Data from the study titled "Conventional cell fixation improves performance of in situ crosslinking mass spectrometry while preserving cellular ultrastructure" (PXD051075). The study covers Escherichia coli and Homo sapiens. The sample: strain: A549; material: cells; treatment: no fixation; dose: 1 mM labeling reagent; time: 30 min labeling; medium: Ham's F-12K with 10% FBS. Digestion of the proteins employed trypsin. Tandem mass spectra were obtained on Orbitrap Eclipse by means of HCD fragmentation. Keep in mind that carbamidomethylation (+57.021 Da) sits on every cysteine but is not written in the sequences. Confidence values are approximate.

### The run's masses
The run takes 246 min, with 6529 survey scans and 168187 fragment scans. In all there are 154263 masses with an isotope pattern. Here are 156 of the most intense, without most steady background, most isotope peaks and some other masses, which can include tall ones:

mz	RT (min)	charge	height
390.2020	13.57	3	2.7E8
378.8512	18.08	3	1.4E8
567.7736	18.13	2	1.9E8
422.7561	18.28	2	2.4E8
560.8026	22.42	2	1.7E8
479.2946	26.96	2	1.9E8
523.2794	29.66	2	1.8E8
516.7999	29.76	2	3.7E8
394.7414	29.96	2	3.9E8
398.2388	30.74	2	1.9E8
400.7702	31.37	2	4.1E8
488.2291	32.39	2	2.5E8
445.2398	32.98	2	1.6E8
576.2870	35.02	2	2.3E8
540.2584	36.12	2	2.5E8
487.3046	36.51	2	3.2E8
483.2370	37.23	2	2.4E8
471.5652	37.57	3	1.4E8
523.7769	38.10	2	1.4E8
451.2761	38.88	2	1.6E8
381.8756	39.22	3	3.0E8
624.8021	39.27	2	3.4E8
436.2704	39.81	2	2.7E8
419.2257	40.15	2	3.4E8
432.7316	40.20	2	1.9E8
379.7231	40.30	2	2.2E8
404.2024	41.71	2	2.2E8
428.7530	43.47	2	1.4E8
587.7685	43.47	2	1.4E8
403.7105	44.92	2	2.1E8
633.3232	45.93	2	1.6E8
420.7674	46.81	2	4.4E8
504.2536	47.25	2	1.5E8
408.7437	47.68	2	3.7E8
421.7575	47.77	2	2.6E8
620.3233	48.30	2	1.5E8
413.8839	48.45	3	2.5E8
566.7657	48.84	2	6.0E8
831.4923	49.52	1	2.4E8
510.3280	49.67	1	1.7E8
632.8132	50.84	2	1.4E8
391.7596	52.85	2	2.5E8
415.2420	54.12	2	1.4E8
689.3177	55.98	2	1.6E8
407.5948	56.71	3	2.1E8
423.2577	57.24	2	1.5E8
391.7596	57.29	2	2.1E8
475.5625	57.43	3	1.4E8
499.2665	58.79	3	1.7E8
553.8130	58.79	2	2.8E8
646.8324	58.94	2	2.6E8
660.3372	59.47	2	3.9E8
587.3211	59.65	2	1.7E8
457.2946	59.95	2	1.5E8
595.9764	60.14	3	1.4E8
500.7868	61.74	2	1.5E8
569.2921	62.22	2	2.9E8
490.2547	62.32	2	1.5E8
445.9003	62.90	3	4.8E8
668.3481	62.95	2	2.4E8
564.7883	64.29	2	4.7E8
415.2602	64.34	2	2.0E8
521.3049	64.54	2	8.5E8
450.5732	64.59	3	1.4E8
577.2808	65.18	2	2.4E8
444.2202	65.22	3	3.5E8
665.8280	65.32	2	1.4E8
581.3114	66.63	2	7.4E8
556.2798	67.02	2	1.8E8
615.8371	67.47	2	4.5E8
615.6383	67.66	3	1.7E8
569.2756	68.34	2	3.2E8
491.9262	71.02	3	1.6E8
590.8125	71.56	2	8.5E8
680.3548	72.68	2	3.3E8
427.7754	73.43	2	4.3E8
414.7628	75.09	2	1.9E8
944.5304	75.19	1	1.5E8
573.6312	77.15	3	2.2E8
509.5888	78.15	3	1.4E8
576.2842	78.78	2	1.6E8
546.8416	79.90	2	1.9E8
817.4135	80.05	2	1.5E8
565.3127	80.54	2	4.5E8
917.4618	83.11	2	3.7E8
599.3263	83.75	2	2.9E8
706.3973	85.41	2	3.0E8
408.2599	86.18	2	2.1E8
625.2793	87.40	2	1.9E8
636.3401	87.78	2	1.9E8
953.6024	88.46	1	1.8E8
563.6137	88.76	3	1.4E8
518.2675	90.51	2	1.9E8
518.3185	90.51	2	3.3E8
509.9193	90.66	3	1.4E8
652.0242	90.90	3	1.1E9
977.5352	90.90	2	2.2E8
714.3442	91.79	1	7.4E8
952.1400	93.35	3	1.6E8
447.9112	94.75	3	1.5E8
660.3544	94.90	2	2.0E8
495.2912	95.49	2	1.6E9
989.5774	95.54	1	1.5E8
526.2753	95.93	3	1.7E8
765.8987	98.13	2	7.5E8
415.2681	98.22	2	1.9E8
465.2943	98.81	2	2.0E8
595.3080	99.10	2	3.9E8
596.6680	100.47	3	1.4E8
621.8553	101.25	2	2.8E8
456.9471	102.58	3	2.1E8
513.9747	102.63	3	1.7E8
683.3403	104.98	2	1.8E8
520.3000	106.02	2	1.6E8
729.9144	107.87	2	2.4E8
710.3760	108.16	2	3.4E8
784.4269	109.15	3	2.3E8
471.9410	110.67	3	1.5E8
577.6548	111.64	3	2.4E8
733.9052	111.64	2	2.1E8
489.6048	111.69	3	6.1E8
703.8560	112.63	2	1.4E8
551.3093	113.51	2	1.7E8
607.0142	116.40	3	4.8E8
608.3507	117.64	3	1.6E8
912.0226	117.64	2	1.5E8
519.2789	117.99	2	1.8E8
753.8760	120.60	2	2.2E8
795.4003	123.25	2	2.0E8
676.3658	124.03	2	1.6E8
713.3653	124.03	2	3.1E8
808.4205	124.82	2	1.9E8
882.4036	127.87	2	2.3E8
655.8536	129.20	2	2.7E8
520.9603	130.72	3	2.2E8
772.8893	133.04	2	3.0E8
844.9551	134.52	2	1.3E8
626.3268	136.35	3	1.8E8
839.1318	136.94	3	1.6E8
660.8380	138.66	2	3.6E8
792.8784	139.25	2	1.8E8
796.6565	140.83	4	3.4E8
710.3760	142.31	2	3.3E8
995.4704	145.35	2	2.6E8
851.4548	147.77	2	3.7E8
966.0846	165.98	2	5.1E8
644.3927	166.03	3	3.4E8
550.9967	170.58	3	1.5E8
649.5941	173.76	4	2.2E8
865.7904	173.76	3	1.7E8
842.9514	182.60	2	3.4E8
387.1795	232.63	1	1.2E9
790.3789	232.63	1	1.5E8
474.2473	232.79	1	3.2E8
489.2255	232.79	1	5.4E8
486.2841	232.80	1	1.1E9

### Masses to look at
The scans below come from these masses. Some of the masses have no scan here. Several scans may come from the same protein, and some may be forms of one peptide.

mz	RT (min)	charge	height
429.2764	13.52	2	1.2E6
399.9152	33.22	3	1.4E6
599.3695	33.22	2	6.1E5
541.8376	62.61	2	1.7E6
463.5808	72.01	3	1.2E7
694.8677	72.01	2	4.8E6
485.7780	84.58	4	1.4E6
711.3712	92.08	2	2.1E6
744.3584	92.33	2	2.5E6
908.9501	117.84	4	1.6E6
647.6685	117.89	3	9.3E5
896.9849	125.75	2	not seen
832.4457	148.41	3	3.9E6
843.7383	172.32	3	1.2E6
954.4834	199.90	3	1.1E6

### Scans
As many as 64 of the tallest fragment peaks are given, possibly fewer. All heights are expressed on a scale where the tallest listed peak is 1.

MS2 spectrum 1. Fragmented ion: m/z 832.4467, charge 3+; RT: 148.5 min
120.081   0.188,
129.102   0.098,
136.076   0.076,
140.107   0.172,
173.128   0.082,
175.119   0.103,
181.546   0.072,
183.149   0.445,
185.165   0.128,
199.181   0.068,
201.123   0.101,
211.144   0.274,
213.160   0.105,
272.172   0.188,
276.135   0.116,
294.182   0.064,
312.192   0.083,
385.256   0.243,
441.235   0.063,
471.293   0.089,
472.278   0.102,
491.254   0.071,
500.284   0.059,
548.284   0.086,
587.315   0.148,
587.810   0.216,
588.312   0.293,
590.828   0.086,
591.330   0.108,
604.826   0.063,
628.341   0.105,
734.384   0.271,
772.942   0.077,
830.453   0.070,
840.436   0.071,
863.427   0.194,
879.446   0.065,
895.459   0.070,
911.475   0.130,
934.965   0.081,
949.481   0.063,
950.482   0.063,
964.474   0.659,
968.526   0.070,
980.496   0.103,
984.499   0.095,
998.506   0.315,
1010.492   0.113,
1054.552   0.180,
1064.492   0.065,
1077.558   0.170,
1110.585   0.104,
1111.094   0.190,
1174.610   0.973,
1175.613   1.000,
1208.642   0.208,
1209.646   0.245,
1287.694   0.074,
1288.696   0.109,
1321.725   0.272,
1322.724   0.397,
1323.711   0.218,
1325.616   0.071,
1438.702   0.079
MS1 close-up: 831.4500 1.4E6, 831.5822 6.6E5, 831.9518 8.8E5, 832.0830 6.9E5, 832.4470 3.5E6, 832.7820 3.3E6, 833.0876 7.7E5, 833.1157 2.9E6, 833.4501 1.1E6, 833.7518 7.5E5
What each peak is: y1+ +R 175.119 | y2+ +P 272.172 | y3+ +I 385.256 | y4+ +D 500.284 | y5+ +S 587.315 | y6+ +F 734.384 | y7+ +E 863.427 | y8+ +T 964.474 | y9+ +I 1077.558 | y10+ +P 1174.610 | y10++ 587.810 | y11+ +L 1287.694 | b2+ +VT 201.123 | b7+ 840.436 | b8+ +A 911.475 | b9+ +S 998.506 | b10++ +P 548.284 | b11+ +I 1208.642 | b11++ 604.826 | b12+ +L 1321.725 | y19-H2O++ 1110.585 | y19-NH3++ 1111.094 | b9-H2O+ 980.496 | a2+ 173.128 | internal PI-CO 183.149 | internal PI 211.144 | internal PIT-H2O 294.182 | internal PIT 312.192 | internal PITE 441.235 | internal ITEF 491.254 | imm(F) 120.081 | y10++ isotope 588.312 | y10+ isotope 1175.613 | b11+ isotope 1209.646 | y11+ isotope 1288.696 | b12+ isotope 1322.724
Best hit: VTGNFK(+56.03)HASPILPITEFSDIPR
Certainty: probable
Source protein: Lamina-associated polypeptide 2, isoforms beta/gamma (TMPO, P42167)

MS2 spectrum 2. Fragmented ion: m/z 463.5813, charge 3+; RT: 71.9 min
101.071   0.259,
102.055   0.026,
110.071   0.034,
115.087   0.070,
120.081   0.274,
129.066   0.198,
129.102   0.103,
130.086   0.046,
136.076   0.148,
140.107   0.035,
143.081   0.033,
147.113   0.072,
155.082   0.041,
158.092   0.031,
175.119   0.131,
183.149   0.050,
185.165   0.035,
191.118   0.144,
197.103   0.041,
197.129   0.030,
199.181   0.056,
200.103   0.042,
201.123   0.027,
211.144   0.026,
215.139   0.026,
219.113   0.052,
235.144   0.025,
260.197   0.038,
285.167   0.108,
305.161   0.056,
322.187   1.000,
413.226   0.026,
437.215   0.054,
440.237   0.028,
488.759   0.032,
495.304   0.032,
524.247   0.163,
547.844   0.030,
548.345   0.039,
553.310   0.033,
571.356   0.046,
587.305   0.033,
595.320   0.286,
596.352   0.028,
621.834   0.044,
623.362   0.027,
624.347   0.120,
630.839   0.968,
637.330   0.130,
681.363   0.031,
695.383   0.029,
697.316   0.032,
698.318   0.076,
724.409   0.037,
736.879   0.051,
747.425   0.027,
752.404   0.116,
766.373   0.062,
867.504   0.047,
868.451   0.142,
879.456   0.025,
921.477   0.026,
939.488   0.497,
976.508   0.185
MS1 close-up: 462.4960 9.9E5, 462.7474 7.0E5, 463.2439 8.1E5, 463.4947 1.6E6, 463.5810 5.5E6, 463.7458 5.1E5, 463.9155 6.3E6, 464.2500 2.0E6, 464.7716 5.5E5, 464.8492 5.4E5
What each peak is: y1+ +R 175.119 | y2+ +F 322.187 | y3+ +D 437.215 | y3++ 219.113 | y4+ +S 524.247 | y5+ +L 637.330 | y6+ +E 766.373 | y7+ +L 879.456 | y7++ 440.237 | y8+ +P 976.508 | y8++ 488.759 | y10++ +GR 595.320 | y11++ +A 630.839 | b2+ +GA 129.066 | b3+ +A 200.103 | b5+ +GR 413.226 | b7+ +PL 623.362 | b8+ +E 752.404 | y1-NH3+ 158.092 | y2-NH3+ 305.161 | y11-H2O++ 621.834 | a2+ 101.071 | a8+ 724.409 | internal AA-CO 115.087 | internal AA 143.081 | internal PL-CO 183.149 | internal LS 201.123 | internal PL 211.144 | internal AGR 285.167 | imm(E) 102.055 | imm(F) 120.081
Best hit: GAAGRPLELSDFR
Certainty: secure
Source protein: Lamina-associated polypeptide 2, isoforms beta/gamma (TMPO, P42167)

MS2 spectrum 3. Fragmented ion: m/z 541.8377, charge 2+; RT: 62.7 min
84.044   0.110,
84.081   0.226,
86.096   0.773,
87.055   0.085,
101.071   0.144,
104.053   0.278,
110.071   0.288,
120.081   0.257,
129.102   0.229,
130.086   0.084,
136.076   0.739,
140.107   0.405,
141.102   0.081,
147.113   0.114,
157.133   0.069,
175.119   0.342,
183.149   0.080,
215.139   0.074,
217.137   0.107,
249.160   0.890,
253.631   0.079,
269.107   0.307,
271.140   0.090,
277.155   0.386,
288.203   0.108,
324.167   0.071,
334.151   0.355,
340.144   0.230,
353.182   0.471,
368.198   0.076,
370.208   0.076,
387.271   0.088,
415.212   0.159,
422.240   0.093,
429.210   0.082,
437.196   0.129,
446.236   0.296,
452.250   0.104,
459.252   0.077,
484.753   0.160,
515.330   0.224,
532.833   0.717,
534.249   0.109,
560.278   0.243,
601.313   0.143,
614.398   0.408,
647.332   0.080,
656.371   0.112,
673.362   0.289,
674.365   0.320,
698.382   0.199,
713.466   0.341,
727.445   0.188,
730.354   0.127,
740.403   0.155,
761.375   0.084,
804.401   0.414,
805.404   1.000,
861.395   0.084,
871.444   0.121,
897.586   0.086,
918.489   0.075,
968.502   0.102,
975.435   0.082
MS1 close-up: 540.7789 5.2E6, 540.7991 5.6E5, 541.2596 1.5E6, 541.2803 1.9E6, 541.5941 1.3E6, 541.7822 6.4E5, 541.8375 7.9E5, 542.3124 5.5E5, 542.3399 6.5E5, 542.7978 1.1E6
What each peak is: y1+ +R 175.119 | y2+ +I 288.203 | y3+ +V 387.271 | y4+ +Q 515.330 | y5+ +V 614.398 | y6+ +V 713.466 | y7+ +K(+56.03) 897.586 | b3+ +QGK(+56.03) 370.208 | b3-NH3+ 353.182 | b4-NH3+ 452.250 | a1+ 101.071 | precursor-H2O++ 532.833 | imm(Q-NH3) 84.044 | imm(L/I) 86.096
Best hit: QGK(+56.03)VVQVIR
Certainty: probable
Source protein: Large ribosomal subunit protein uL24m (MRPL24, Q96A35)

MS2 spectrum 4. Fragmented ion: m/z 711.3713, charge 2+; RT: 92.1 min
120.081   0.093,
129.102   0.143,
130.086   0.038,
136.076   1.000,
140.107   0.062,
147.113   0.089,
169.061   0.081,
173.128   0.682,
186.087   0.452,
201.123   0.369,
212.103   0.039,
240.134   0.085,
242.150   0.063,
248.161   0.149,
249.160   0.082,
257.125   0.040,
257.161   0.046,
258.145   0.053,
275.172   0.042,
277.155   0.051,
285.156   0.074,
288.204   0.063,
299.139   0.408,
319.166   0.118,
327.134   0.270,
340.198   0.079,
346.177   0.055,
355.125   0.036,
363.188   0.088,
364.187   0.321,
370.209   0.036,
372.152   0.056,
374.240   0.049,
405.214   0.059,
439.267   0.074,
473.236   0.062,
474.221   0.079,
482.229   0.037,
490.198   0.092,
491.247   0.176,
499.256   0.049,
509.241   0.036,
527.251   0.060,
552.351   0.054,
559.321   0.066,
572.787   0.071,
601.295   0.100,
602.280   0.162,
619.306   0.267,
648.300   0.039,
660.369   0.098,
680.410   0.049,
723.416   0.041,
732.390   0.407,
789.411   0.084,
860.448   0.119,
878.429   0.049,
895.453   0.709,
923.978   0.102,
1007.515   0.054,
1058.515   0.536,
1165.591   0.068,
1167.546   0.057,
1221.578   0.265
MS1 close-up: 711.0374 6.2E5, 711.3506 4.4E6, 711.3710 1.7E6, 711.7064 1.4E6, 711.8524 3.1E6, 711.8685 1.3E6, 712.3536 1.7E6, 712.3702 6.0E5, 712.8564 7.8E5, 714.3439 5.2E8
What each peak is: y1+ +K 147.113 | y3+ +GA 275.172 | y5+ +SE 491.247 | b2+ +QQ 257.125 | y1-H2O+ 129.102 | y1-NH3+ 130.086 | y2-NH3+ 201.123 | y3-H2O+ 257.161 | y3-NH3+ 258.145 | y5-H2O+ 473.236 | y5-NH3+ 474.221 | internal QYL 405.214 | imm(Y) 136.076
Best hit: QQYLELRSEGAK
Certainty: probable
Source protein: Autotransporter domain-containing protein (AU473_17480, A0AAN1E3Y5, Escherichia coli)
Looks chimeric with: ANVPNKVIQCFAETGQVQK, 3+, precursor 711.04. Ions: b2+ 186.087 | b3+ 285.156 | y3+ 374.240 | y5+ 559.321 | y6+ 660.369 | b7+ 723.416 | y7+ 789.411 | y8+ 860.448 | y9+ 1007.515 | y10+ 1167.546

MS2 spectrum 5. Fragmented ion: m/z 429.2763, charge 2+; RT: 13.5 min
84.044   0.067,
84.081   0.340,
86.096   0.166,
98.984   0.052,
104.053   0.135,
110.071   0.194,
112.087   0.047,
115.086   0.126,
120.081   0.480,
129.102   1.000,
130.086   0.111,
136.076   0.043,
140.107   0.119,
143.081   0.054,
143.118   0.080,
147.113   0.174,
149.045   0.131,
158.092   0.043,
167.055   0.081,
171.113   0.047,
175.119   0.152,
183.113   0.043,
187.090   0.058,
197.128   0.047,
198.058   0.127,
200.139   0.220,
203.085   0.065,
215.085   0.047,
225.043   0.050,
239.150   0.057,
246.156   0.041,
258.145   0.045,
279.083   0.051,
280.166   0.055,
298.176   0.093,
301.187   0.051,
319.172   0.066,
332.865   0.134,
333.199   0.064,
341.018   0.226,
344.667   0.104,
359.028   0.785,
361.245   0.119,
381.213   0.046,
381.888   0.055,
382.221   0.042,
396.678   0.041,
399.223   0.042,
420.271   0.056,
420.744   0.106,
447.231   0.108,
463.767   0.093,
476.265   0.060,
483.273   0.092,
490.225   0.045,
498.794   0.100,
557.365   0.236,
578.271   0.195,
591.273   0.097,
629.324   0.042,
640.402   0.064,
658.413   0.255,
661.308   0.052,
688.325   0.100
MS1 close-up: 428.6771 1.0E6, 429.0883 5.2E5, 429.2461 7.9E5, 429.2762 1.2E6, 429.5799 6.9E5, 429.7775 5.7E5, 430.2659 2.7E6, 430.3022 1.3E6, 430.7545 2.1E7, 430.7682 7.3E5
What each peak is: y1+ +K 147.113 | y3+ +TL 361.245 | y5+ +PV 557.365 | y6+ +T 658.413 | b2+ +AK 200.139 | b3+ +T 301.187 | y1-H2O+ 129.102 | y1-NH3+ 130.086 | y6-H2O+ 640.402 | b2-NH3+ 183.113 | b4-NH3+ 381.213 | precursor-H2O++ 420.271 | imm(K-NH3) 84.081 | imm(L/I) 86.096
Best hit: AKTPVTLK
Certainty: probable
Source protein: Lamina-associated polypeptide 2, isoforms beta/gamma (TMPO, P42167)

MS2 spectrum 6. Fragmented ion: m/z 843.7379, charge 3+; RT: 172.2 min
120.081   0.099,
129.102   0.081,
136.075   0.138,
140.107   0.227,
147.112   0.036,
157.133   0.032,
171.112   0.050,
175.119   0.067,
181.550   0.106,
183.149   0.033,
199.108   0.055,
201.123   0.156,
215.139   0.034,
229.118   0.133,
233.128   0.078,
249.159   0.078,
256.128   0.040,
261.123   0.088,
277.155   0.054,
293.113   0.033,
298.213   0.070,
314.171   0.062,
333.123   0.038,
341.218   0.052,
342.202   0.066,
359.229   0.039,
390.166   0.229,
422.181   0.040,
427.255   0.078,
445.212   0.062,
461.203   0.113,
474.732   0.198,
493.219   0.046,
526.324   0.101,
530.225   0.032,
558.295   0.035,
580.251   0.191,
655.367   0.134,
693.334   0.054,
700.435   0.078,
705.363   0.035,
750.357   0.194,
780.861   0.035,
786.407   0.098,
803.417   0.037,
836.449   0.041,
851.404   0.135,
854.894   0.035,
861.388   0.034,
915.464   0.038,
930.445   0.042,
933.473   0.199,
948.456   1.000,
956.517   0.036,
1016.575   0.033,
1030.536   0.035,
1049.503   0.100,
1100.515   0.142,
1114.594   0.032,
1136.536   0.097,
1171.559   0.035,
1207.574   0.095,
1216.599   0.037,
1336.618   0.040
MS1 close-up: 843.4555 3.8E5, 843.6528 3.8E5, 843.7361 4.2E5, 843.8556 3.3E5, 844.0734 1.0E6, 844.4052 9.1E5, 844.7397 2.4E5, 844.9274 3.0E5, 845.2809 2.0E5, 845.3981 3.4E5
What each peak is: y1+ +R 175.119 | y3+ +SC 422.181 | y4+ +A 493.219 | y5+ +S 580.251 | y6+ +I 693.334 | y7+ +G 750.357 | y8+ +T 851.404 | y9+ +P 948.456 | y9++ 474.732 | y10+ +T 1049.503 | y11+ +S 1136.536 | y12+ +A 1207.574 | y13+ +E 1336.618 | b2+ +DI 229.118 | b3+ +L 342.202 | b4+ +K(+56.03) 526.324 | b5+ +E 655.367 | b6+ +M 786.407 | b7+ +F 933.473 | b8+ +P 1030.536 | y9-H2O+ 930.445 | b7-H2O+ 915.464 | a2+ 201.123 | internal GI 171.112 | internal TP 199.108 | internal PY-CO 233.128 | internal PTG 256.128 | internal PY 261.123 | internal YE 293.113 | internal LK(+56.03) 298.213 | internal K(+56.03)E 314.171 | internal PYE 390.166 | internal LK(+56.03)E 427.255 | internal K(+56.03)EM 445.212 | internal PYEA 461.203 | internal LK(+56.03)EM 558.295 | imm(F) 120.081 | imm(Y) 136.075
Best hit: DILK(+56.03)EMFPYEASTPTGISASCR
Certainty: probable
Source protein: Lamina-associated polypeptide 2, isoforms beta/gamma (TMPO, P42167)

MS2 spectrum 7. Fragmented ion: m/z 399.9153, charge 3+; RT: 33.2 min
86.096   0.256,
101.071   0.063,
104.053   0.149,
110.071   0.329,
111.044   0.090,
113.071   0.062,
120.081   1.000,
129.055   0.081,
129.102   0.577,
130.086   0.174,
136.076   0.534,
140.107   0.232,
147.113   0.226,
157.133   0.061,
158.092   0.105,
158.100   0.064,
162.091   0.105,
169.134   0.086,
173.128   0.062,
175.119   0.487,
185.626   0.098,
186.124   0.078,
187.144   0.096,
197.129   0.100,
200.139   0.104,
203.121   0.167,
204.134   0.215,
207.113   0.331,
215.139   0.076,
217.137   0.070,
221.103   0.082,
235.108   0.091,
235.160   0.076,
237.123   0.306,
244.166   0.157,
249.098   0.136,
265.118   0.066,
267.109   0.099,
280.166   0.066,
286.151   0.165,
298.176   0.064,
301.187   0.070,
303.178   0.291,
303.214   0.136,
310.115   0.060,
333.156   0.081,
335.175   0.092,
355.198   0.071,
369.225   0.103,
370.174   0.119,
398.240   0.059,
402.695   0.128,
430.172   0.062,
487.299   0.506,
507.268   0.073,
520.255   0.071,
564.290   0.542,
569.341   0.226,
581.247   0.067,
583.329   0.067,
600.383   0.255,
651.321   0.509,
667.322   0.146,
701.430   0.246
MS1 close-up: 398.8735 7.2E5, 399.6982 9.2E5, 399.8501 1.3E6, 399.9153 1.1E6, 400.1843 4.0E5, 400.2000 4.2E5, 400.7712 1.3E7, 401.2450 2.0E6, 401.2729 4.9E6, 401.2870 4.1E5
Against scan 5, this peptide measures about 340.19 Da heavier. Recurring here: that scan's b2+ and b3+. Shifted by that mass: scan 5's y1+ to 487.299 (y3+ here), y3+ to 701.430 (y5+ here).
What each peak is: y1+ +R 175.119 | y2+ +Q 303.178 | y3+ +K(+56.03) 487.299 | y4+ +L 600.383 | y5+ +T 701.430 | b2+ +AK 200.139 | b3+ +T 301.187 | b4+ +P 398.240 | y1-NH3+ 158.092 | y2-NH3+ 286.151 | internal TPV-H2O 280.166 | internal TPV 298.176 | imm(L/I) 86.096 | imm(Q) 101.071
Best hit: AKTPVTLK(+56.03)QR
Certainty: probable
Source protein: Lamina-associated polypeptide 2, isoforms beta/gamma (TMPO, P42167)

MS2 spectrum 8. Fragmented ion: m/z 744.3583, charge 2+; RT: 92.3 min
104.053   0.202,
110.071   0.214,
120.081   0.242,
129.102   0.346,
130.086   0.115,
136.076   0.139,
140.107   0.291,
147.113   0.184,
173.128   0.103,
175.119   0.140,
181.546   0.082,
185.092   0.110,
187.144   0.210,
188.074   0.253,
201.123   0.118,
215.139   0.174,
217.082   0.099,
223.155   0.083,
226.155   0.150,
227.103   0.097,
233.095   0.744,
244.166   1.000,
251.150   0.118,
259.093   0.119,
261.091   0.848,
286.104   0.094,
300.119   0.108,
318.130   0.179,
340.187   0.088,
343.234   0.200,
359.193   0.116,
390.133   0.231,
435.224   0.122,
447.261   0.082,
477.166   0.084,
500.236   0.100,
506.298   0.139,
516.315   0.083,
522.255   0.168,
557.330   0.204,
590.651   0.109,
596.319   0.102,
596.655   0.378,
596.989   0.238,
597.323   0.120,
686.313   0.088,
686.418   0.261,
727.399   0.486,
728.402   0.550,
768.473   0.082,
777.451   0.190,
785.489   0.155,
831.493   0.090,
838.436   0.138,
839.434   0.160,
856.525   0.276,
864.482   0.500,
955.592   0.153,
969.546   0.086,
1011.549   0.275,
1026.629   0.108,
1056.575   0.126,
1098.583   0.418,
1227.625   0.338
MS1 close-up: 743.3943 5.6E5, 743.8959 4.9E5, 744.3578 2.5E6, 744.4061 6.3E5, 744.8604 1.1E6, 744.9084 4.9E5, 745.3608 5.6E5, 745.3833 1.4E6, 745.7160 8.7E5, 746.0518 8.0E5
What each peak is: y1+ +K 147.113 | y2+ +P 244.166 | y3+ +V 343.234 | y4+ +Y 506.298 | y6+ +SK(+56.03) 777.451 | y7+ +S 864.482 | y8+ +F 1011.549 | y9+ +S 1098.583 | y10+ +E 1227.625 | b2+ +ME 261.091 | b3+ +E 390.133 | b4+ +S 477.166 | y1-H2O+ 129.102 | y1-NH3+ 130.086 | y2-H2O+ 226.155 | a2+ 233.095 | internal ES 217.082 | internal EE 259.093 | internal SSK(+56.03) 359.193 | internal SK(+56.03)Y 435.224 | internal K(+56.03)YV 447.261 | internal SSK(+56.03)Y 522.255 | imm(M) 104.053 | imm(F) 120.081 | imm(Y) 136.076
Best hit: MEESFSSK(+56.03)YVPK
Certainty: probable
Source protein: Lamina-associated polypeptide 2, isoforms beta/gamma (TMPO, P42167)

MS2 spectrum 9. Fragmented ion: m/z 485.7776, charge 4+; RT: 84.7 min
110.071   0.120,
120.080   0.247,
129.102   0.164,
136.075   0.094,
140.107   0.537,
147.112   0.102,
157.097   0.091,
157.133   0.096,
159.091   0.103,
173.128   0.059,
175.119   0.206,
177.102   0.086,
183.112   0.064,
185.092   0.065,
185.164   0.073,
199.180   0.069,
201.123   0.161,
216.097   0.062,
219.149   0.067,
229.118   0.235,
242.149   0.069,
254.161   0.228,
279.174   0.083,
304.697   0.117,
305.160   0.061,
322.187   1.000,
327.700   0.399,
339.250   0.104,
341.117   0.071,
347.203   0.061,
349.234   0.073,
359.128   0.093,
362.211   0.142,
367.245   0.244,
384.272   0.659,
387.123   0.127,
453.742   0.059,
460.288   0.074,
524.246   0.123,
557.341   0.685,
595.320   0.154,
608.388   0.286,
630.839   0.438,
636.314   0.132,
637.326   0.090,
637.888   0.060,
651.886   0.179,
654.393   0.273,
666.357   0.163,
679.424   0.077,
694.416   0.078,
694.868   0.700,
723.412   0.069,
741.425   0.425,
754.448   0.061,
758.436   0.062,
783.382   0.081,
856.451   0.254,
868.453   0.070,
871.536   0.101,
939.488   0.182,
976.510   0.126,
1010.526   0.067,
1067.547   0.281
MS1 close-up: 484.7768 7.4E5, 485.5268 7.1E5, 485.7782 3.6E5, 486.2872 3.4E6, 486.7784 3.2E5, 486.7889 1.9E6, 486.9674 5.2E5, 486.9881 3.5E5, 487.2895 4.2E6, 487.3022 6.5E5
What each peak is: y1+ +R 175.119 | y2+ +F 322.187 | y4+ +SD 524.246 | y5+ +L 637.326 | y8+ +PLE 976.510 | y10++ +GR 595.320 | y11++ +A 630.839 | y12++ +A 666.357 | y13++ +G 694.868 | b2+ +RP 254.161 | b3+ +I 367.245 | b5+ +K(+56.03)G 608.388 | b5++ 304.697 | b6+ +A 679.424 | b12++ 651.886 | y2-NH3+ 305.160 | b3-H2O+ 349.234 | a3+ 339.250 | imm(F) 120.080
Best hit: RPIK(+56.03)GAAGRPLELSDFR at M+1
Certainty: probable
Source protein: Lamina-associated polypeptide 2, isoforms beta/gamma (TMPO, P42167)

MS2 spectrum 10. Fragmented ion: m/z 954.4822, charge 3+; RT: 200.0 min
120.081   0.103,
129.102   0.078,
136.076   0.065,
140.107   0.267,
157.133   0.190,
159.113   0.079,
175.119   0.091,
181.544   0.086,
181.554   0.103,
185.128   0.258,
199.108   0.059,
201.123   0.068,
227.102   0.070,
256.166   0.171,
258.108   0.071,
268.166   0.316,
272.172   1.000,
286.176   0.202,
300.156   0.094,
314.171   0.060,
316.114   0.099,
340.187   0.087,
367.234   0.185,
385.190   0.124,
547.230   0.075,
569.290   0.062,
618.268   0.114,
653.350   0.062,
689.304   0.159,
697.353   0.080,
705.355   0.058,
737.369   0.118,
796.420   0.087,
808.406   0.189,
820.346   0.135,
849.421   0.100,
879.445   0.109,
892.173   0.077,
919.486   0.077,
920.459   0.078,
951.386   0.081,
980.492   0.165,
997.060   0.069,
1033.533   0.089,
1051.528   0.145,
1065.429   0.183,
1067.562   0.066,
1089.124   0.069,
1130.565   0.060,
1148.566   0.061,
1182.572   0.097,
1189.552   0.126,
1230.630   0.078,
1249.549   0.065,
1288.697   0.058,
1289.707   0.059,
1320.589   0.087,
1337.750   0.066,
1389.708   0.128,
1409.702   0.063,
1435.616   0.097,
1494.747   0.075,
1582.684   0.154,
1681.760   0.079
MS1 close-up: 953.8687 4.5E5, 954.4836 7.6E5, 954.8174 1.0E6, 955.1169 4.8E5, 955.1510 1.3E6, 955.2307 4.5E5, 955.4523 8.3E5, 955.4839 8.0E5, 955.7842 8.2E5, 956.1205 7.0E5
What each peak is: y10+ 1288.697 | y1-H2O+ 129.102 | b3-H2O+ 385.190 | imm(F) 120.081 | imm(Y) 136.076 | y10+ isotope 1289.707
Best hit: MSK(+56.03)TVDLQDAEEAVELVQYAYFKK
Certainty: outside chance
Source protein: DNA replication licensing factor MCM3 (MCM3, P25205), if the peptide is right

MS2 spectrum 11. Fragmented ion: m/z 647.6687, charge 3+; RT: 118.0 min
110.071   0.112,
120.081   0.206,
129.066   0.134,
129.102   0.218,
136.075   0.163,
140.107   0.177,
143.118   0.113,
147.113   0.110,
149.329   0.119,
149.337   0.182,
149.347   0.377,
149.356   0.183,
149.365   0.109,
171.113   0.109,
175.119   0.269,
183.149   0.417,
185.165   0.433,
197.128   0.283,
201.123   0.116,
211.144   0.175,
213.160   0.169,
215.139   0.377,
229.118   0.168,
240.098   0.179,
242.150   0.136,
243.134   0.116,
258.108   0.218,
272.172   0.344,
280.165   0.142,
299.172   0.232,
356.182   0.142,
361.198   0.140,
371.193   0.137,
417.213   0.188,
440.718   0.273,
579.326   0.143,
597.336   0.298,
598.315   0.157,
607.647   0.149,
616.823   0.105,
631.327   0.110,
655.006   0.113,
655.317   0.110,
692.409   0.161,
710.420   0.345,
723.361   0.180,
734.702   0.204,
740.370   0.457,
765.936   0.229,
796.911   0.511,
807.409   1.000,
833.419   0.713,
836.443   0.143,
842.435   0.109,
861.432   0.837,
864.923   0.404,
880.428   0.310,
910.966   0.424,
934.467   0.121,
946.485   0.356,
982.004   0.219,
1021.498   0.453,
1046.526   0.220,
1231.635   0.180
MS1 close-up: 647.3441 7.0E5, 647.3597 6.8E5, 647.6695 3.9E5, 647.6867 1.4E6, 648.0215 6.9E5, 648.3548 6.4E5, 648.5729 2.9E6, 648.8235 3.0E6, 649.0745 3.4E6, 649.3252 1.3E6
What each peak is: y1+ +R 175.119 | y2+ +W 361.198 | y6+ 833.419 | y6++ 417.213 | y12++ 807.409 | y13++ +D 864.923 | b2+ +LV 213.160 | a2+ 185.165
Best hit: LVDPMDRK(+56.03)PTEIEWR
Certainty: outside chance
Source protein: Large ribosomal subunit protein uL24m (MRPL24, Q96A35), if the peptide is right

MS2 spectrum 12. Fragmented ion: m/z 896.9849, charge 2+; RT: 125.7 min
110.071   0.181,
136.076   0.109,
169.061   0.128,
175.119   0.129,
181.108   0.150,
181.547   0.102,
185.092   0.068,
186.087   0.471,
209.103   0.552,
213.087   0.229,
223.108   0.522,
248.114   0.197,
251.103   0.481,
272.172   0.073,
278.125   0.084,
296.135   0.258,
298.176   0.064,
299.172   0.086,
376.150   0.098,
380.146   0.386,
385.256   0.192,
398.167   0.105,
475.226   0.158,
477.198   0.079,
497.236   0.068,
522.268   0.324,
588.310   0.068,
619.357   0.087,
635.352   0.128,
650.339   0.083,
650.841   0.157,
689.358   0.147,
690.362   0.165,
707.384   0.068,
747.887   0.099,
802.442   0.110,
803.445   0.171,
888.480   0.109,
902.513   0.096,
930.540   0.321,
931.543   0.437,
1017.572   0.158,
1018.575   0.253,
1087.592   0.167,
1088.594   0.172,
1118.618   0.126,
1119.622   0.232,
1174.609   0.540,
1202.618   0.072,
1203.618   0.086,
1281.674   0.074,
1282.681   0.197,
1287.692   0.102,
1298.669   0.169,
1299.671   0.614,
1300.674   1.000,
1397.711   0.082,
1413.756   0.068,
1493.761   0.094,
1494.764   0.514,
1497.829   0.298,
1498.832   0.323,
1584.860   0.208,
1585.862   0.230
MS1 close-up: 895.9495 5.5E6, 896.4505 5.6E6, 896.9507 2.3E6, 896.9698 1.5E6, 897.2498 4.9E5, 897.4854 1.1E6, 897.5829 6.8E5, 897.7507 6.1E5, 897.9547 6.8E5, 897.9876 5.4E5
Relative to scan 1, this peptide measures about 702.36 Da lighter. Shared peaks include scan 1's y1+, y2+, y3+, y10+ and y11+. Moved by the same mass: scan 1's b9+ to 296.135 (b3+ here), b12+ to 619.357 (b6+ here).
What each peak is: y1+ +R 175.119 | y2+ +P 272.172 | y3+ +I 385.256 | y10+ 1174.609 | y11+ +L 1287.692 | y13+ +PI 1497.829 | y14+ +S 1584.860 | b2+ +HA 209.103 | b3+ +S 296.135 | b6+ +PIL 619.357 | b9+ +PIT 930.540 | y11-H2O++ 635.352 | b3-H2O+ 278.125 | a2+ 181.108 | internal SPI 298.176 | imm(H) 110.071 | y13+ isotope 1498.832 | y14+ isotope 1585.862
Best hit: HASPILPITEFSDIPR
Certainty: secure
Source protein: Lamina-associated polypeptide 2, isoforms beta/gamma (TMPO, P42167)

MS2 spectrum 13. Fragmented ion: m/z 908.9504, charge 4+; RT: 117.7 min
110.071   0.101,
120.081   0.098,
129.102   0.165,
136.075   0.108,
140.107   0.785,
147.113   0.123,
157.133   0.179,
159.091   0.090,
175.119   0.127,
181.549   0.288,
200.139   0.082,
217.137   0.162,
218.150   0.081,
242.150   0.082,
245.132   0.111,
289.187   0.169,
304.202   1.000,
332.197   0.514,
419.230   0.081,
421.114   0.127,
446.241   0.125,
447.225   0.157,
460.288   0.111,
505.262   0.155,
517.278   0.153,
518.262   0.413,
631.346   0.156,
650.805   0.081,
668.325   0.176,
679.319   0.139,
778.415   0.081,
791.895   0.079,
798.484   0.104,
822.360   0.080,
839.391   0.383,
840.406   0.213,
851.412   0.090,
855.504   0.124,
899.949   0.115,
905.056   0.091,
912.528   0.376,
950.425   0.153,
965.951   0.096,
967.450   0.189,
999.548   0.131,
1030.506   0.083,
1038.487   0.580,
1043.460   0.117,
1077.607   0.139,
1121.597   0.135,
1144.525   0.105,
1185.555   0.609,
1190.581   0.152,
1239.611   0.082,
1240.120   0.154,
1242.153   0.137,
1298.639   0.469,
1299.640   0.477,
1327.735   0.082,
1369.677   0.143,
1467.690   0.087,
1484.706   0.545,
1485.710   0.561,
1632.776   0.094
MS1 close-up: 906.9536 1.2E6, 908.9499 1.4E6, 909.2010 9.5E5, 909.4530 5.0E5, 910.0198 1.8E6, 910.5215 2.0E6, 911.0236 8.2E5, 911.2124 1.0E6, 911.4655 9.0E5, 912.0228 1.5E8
What each peak is: y1+ +R 175.119 | y4+ +ALT 460.288 | y7+ +PLQ 798.484 | y8+ +G 855.504 | y9+ +G 912.528 | y13+ 1327.735 | b7+ 851.412 | b11++ 650.805 | b12++ +G 679.319 | b17++ 965.951 | b2-NH3++ 120.081 | b20-NH3++ 1144.525 | imm(H) 110.071 | imm(Y) 136.075 | imm(W) 159.091
Best hit: RVEHNQSYSQAGITETEWTSGSSK(+56.03)GGPLQALTR at M+1
Certainty: uncertain
Source protein: Lamina-associated polypeptide 2, isoforms beta/gamma (TMPO, P42167), if the peptide is right

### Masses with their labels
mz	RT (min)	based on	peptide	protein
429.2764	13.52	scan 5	AKTPVTLK	TMPO
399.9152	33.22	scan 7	AKTPVTLK(+56.03)QR	TMPO
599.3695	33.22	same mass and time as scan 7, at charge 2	AKTPVTLK(+56.03)QR	TMPO
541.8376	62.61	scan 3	QGK(+56.03)VVQVIR	MRPL24
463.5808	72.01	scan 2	GAAGRPLELSDFR	TMPO
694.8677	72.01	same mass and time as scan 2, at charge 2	GAAGRPLELSDFR	TMPO
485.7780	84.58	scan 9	RPIK(+56.03)GAAGRPLELSDFR at M+1	TMPO
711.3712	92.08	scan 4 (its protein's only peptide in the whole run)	QQYLELRSEGAK	Autotransporter domain-containing protein (A0AAN1E3Y5) (rests on one peptide)
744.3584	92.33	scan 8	MEESFSSK(+56.03)YVPK	TMPO
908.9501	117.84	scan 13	RVEHNQSYSQAGITETEWTSGSSK(+56.03)GGPLQALTR at M+1 (only a guess)	TMPO, if the peptide is right
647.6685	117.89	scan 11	LVDPMDRK(+56.03)PTEIEWR (only a guess)	MRPL24, if the peptide is right
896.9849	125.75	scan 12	HASPILPITEFSDIPR	TMPO
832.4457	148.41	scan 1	VTGNFK(+56.03)HASPILPITEFSDIPR	TMPO
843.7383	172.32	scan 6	DILK(+56.03)EMFPYEASTPTGISASCR	TMPO
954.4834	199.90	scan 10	MSK(+56.03)TVDLQDAEEAVELVQYAYFKK (only a guess)	MCM3, if the peptide is right

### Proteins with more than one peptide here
- Scans 1, 2, 5, 6, 7, 8, 9 and 12: 8 peptides of Lamina-associated polypeptide 2, isoforms beta/gamma (TMPO, P42167). These scans cover residues 206-215, 298-319 and 343-393 of its 454 residues. Scan 13 may belong here too.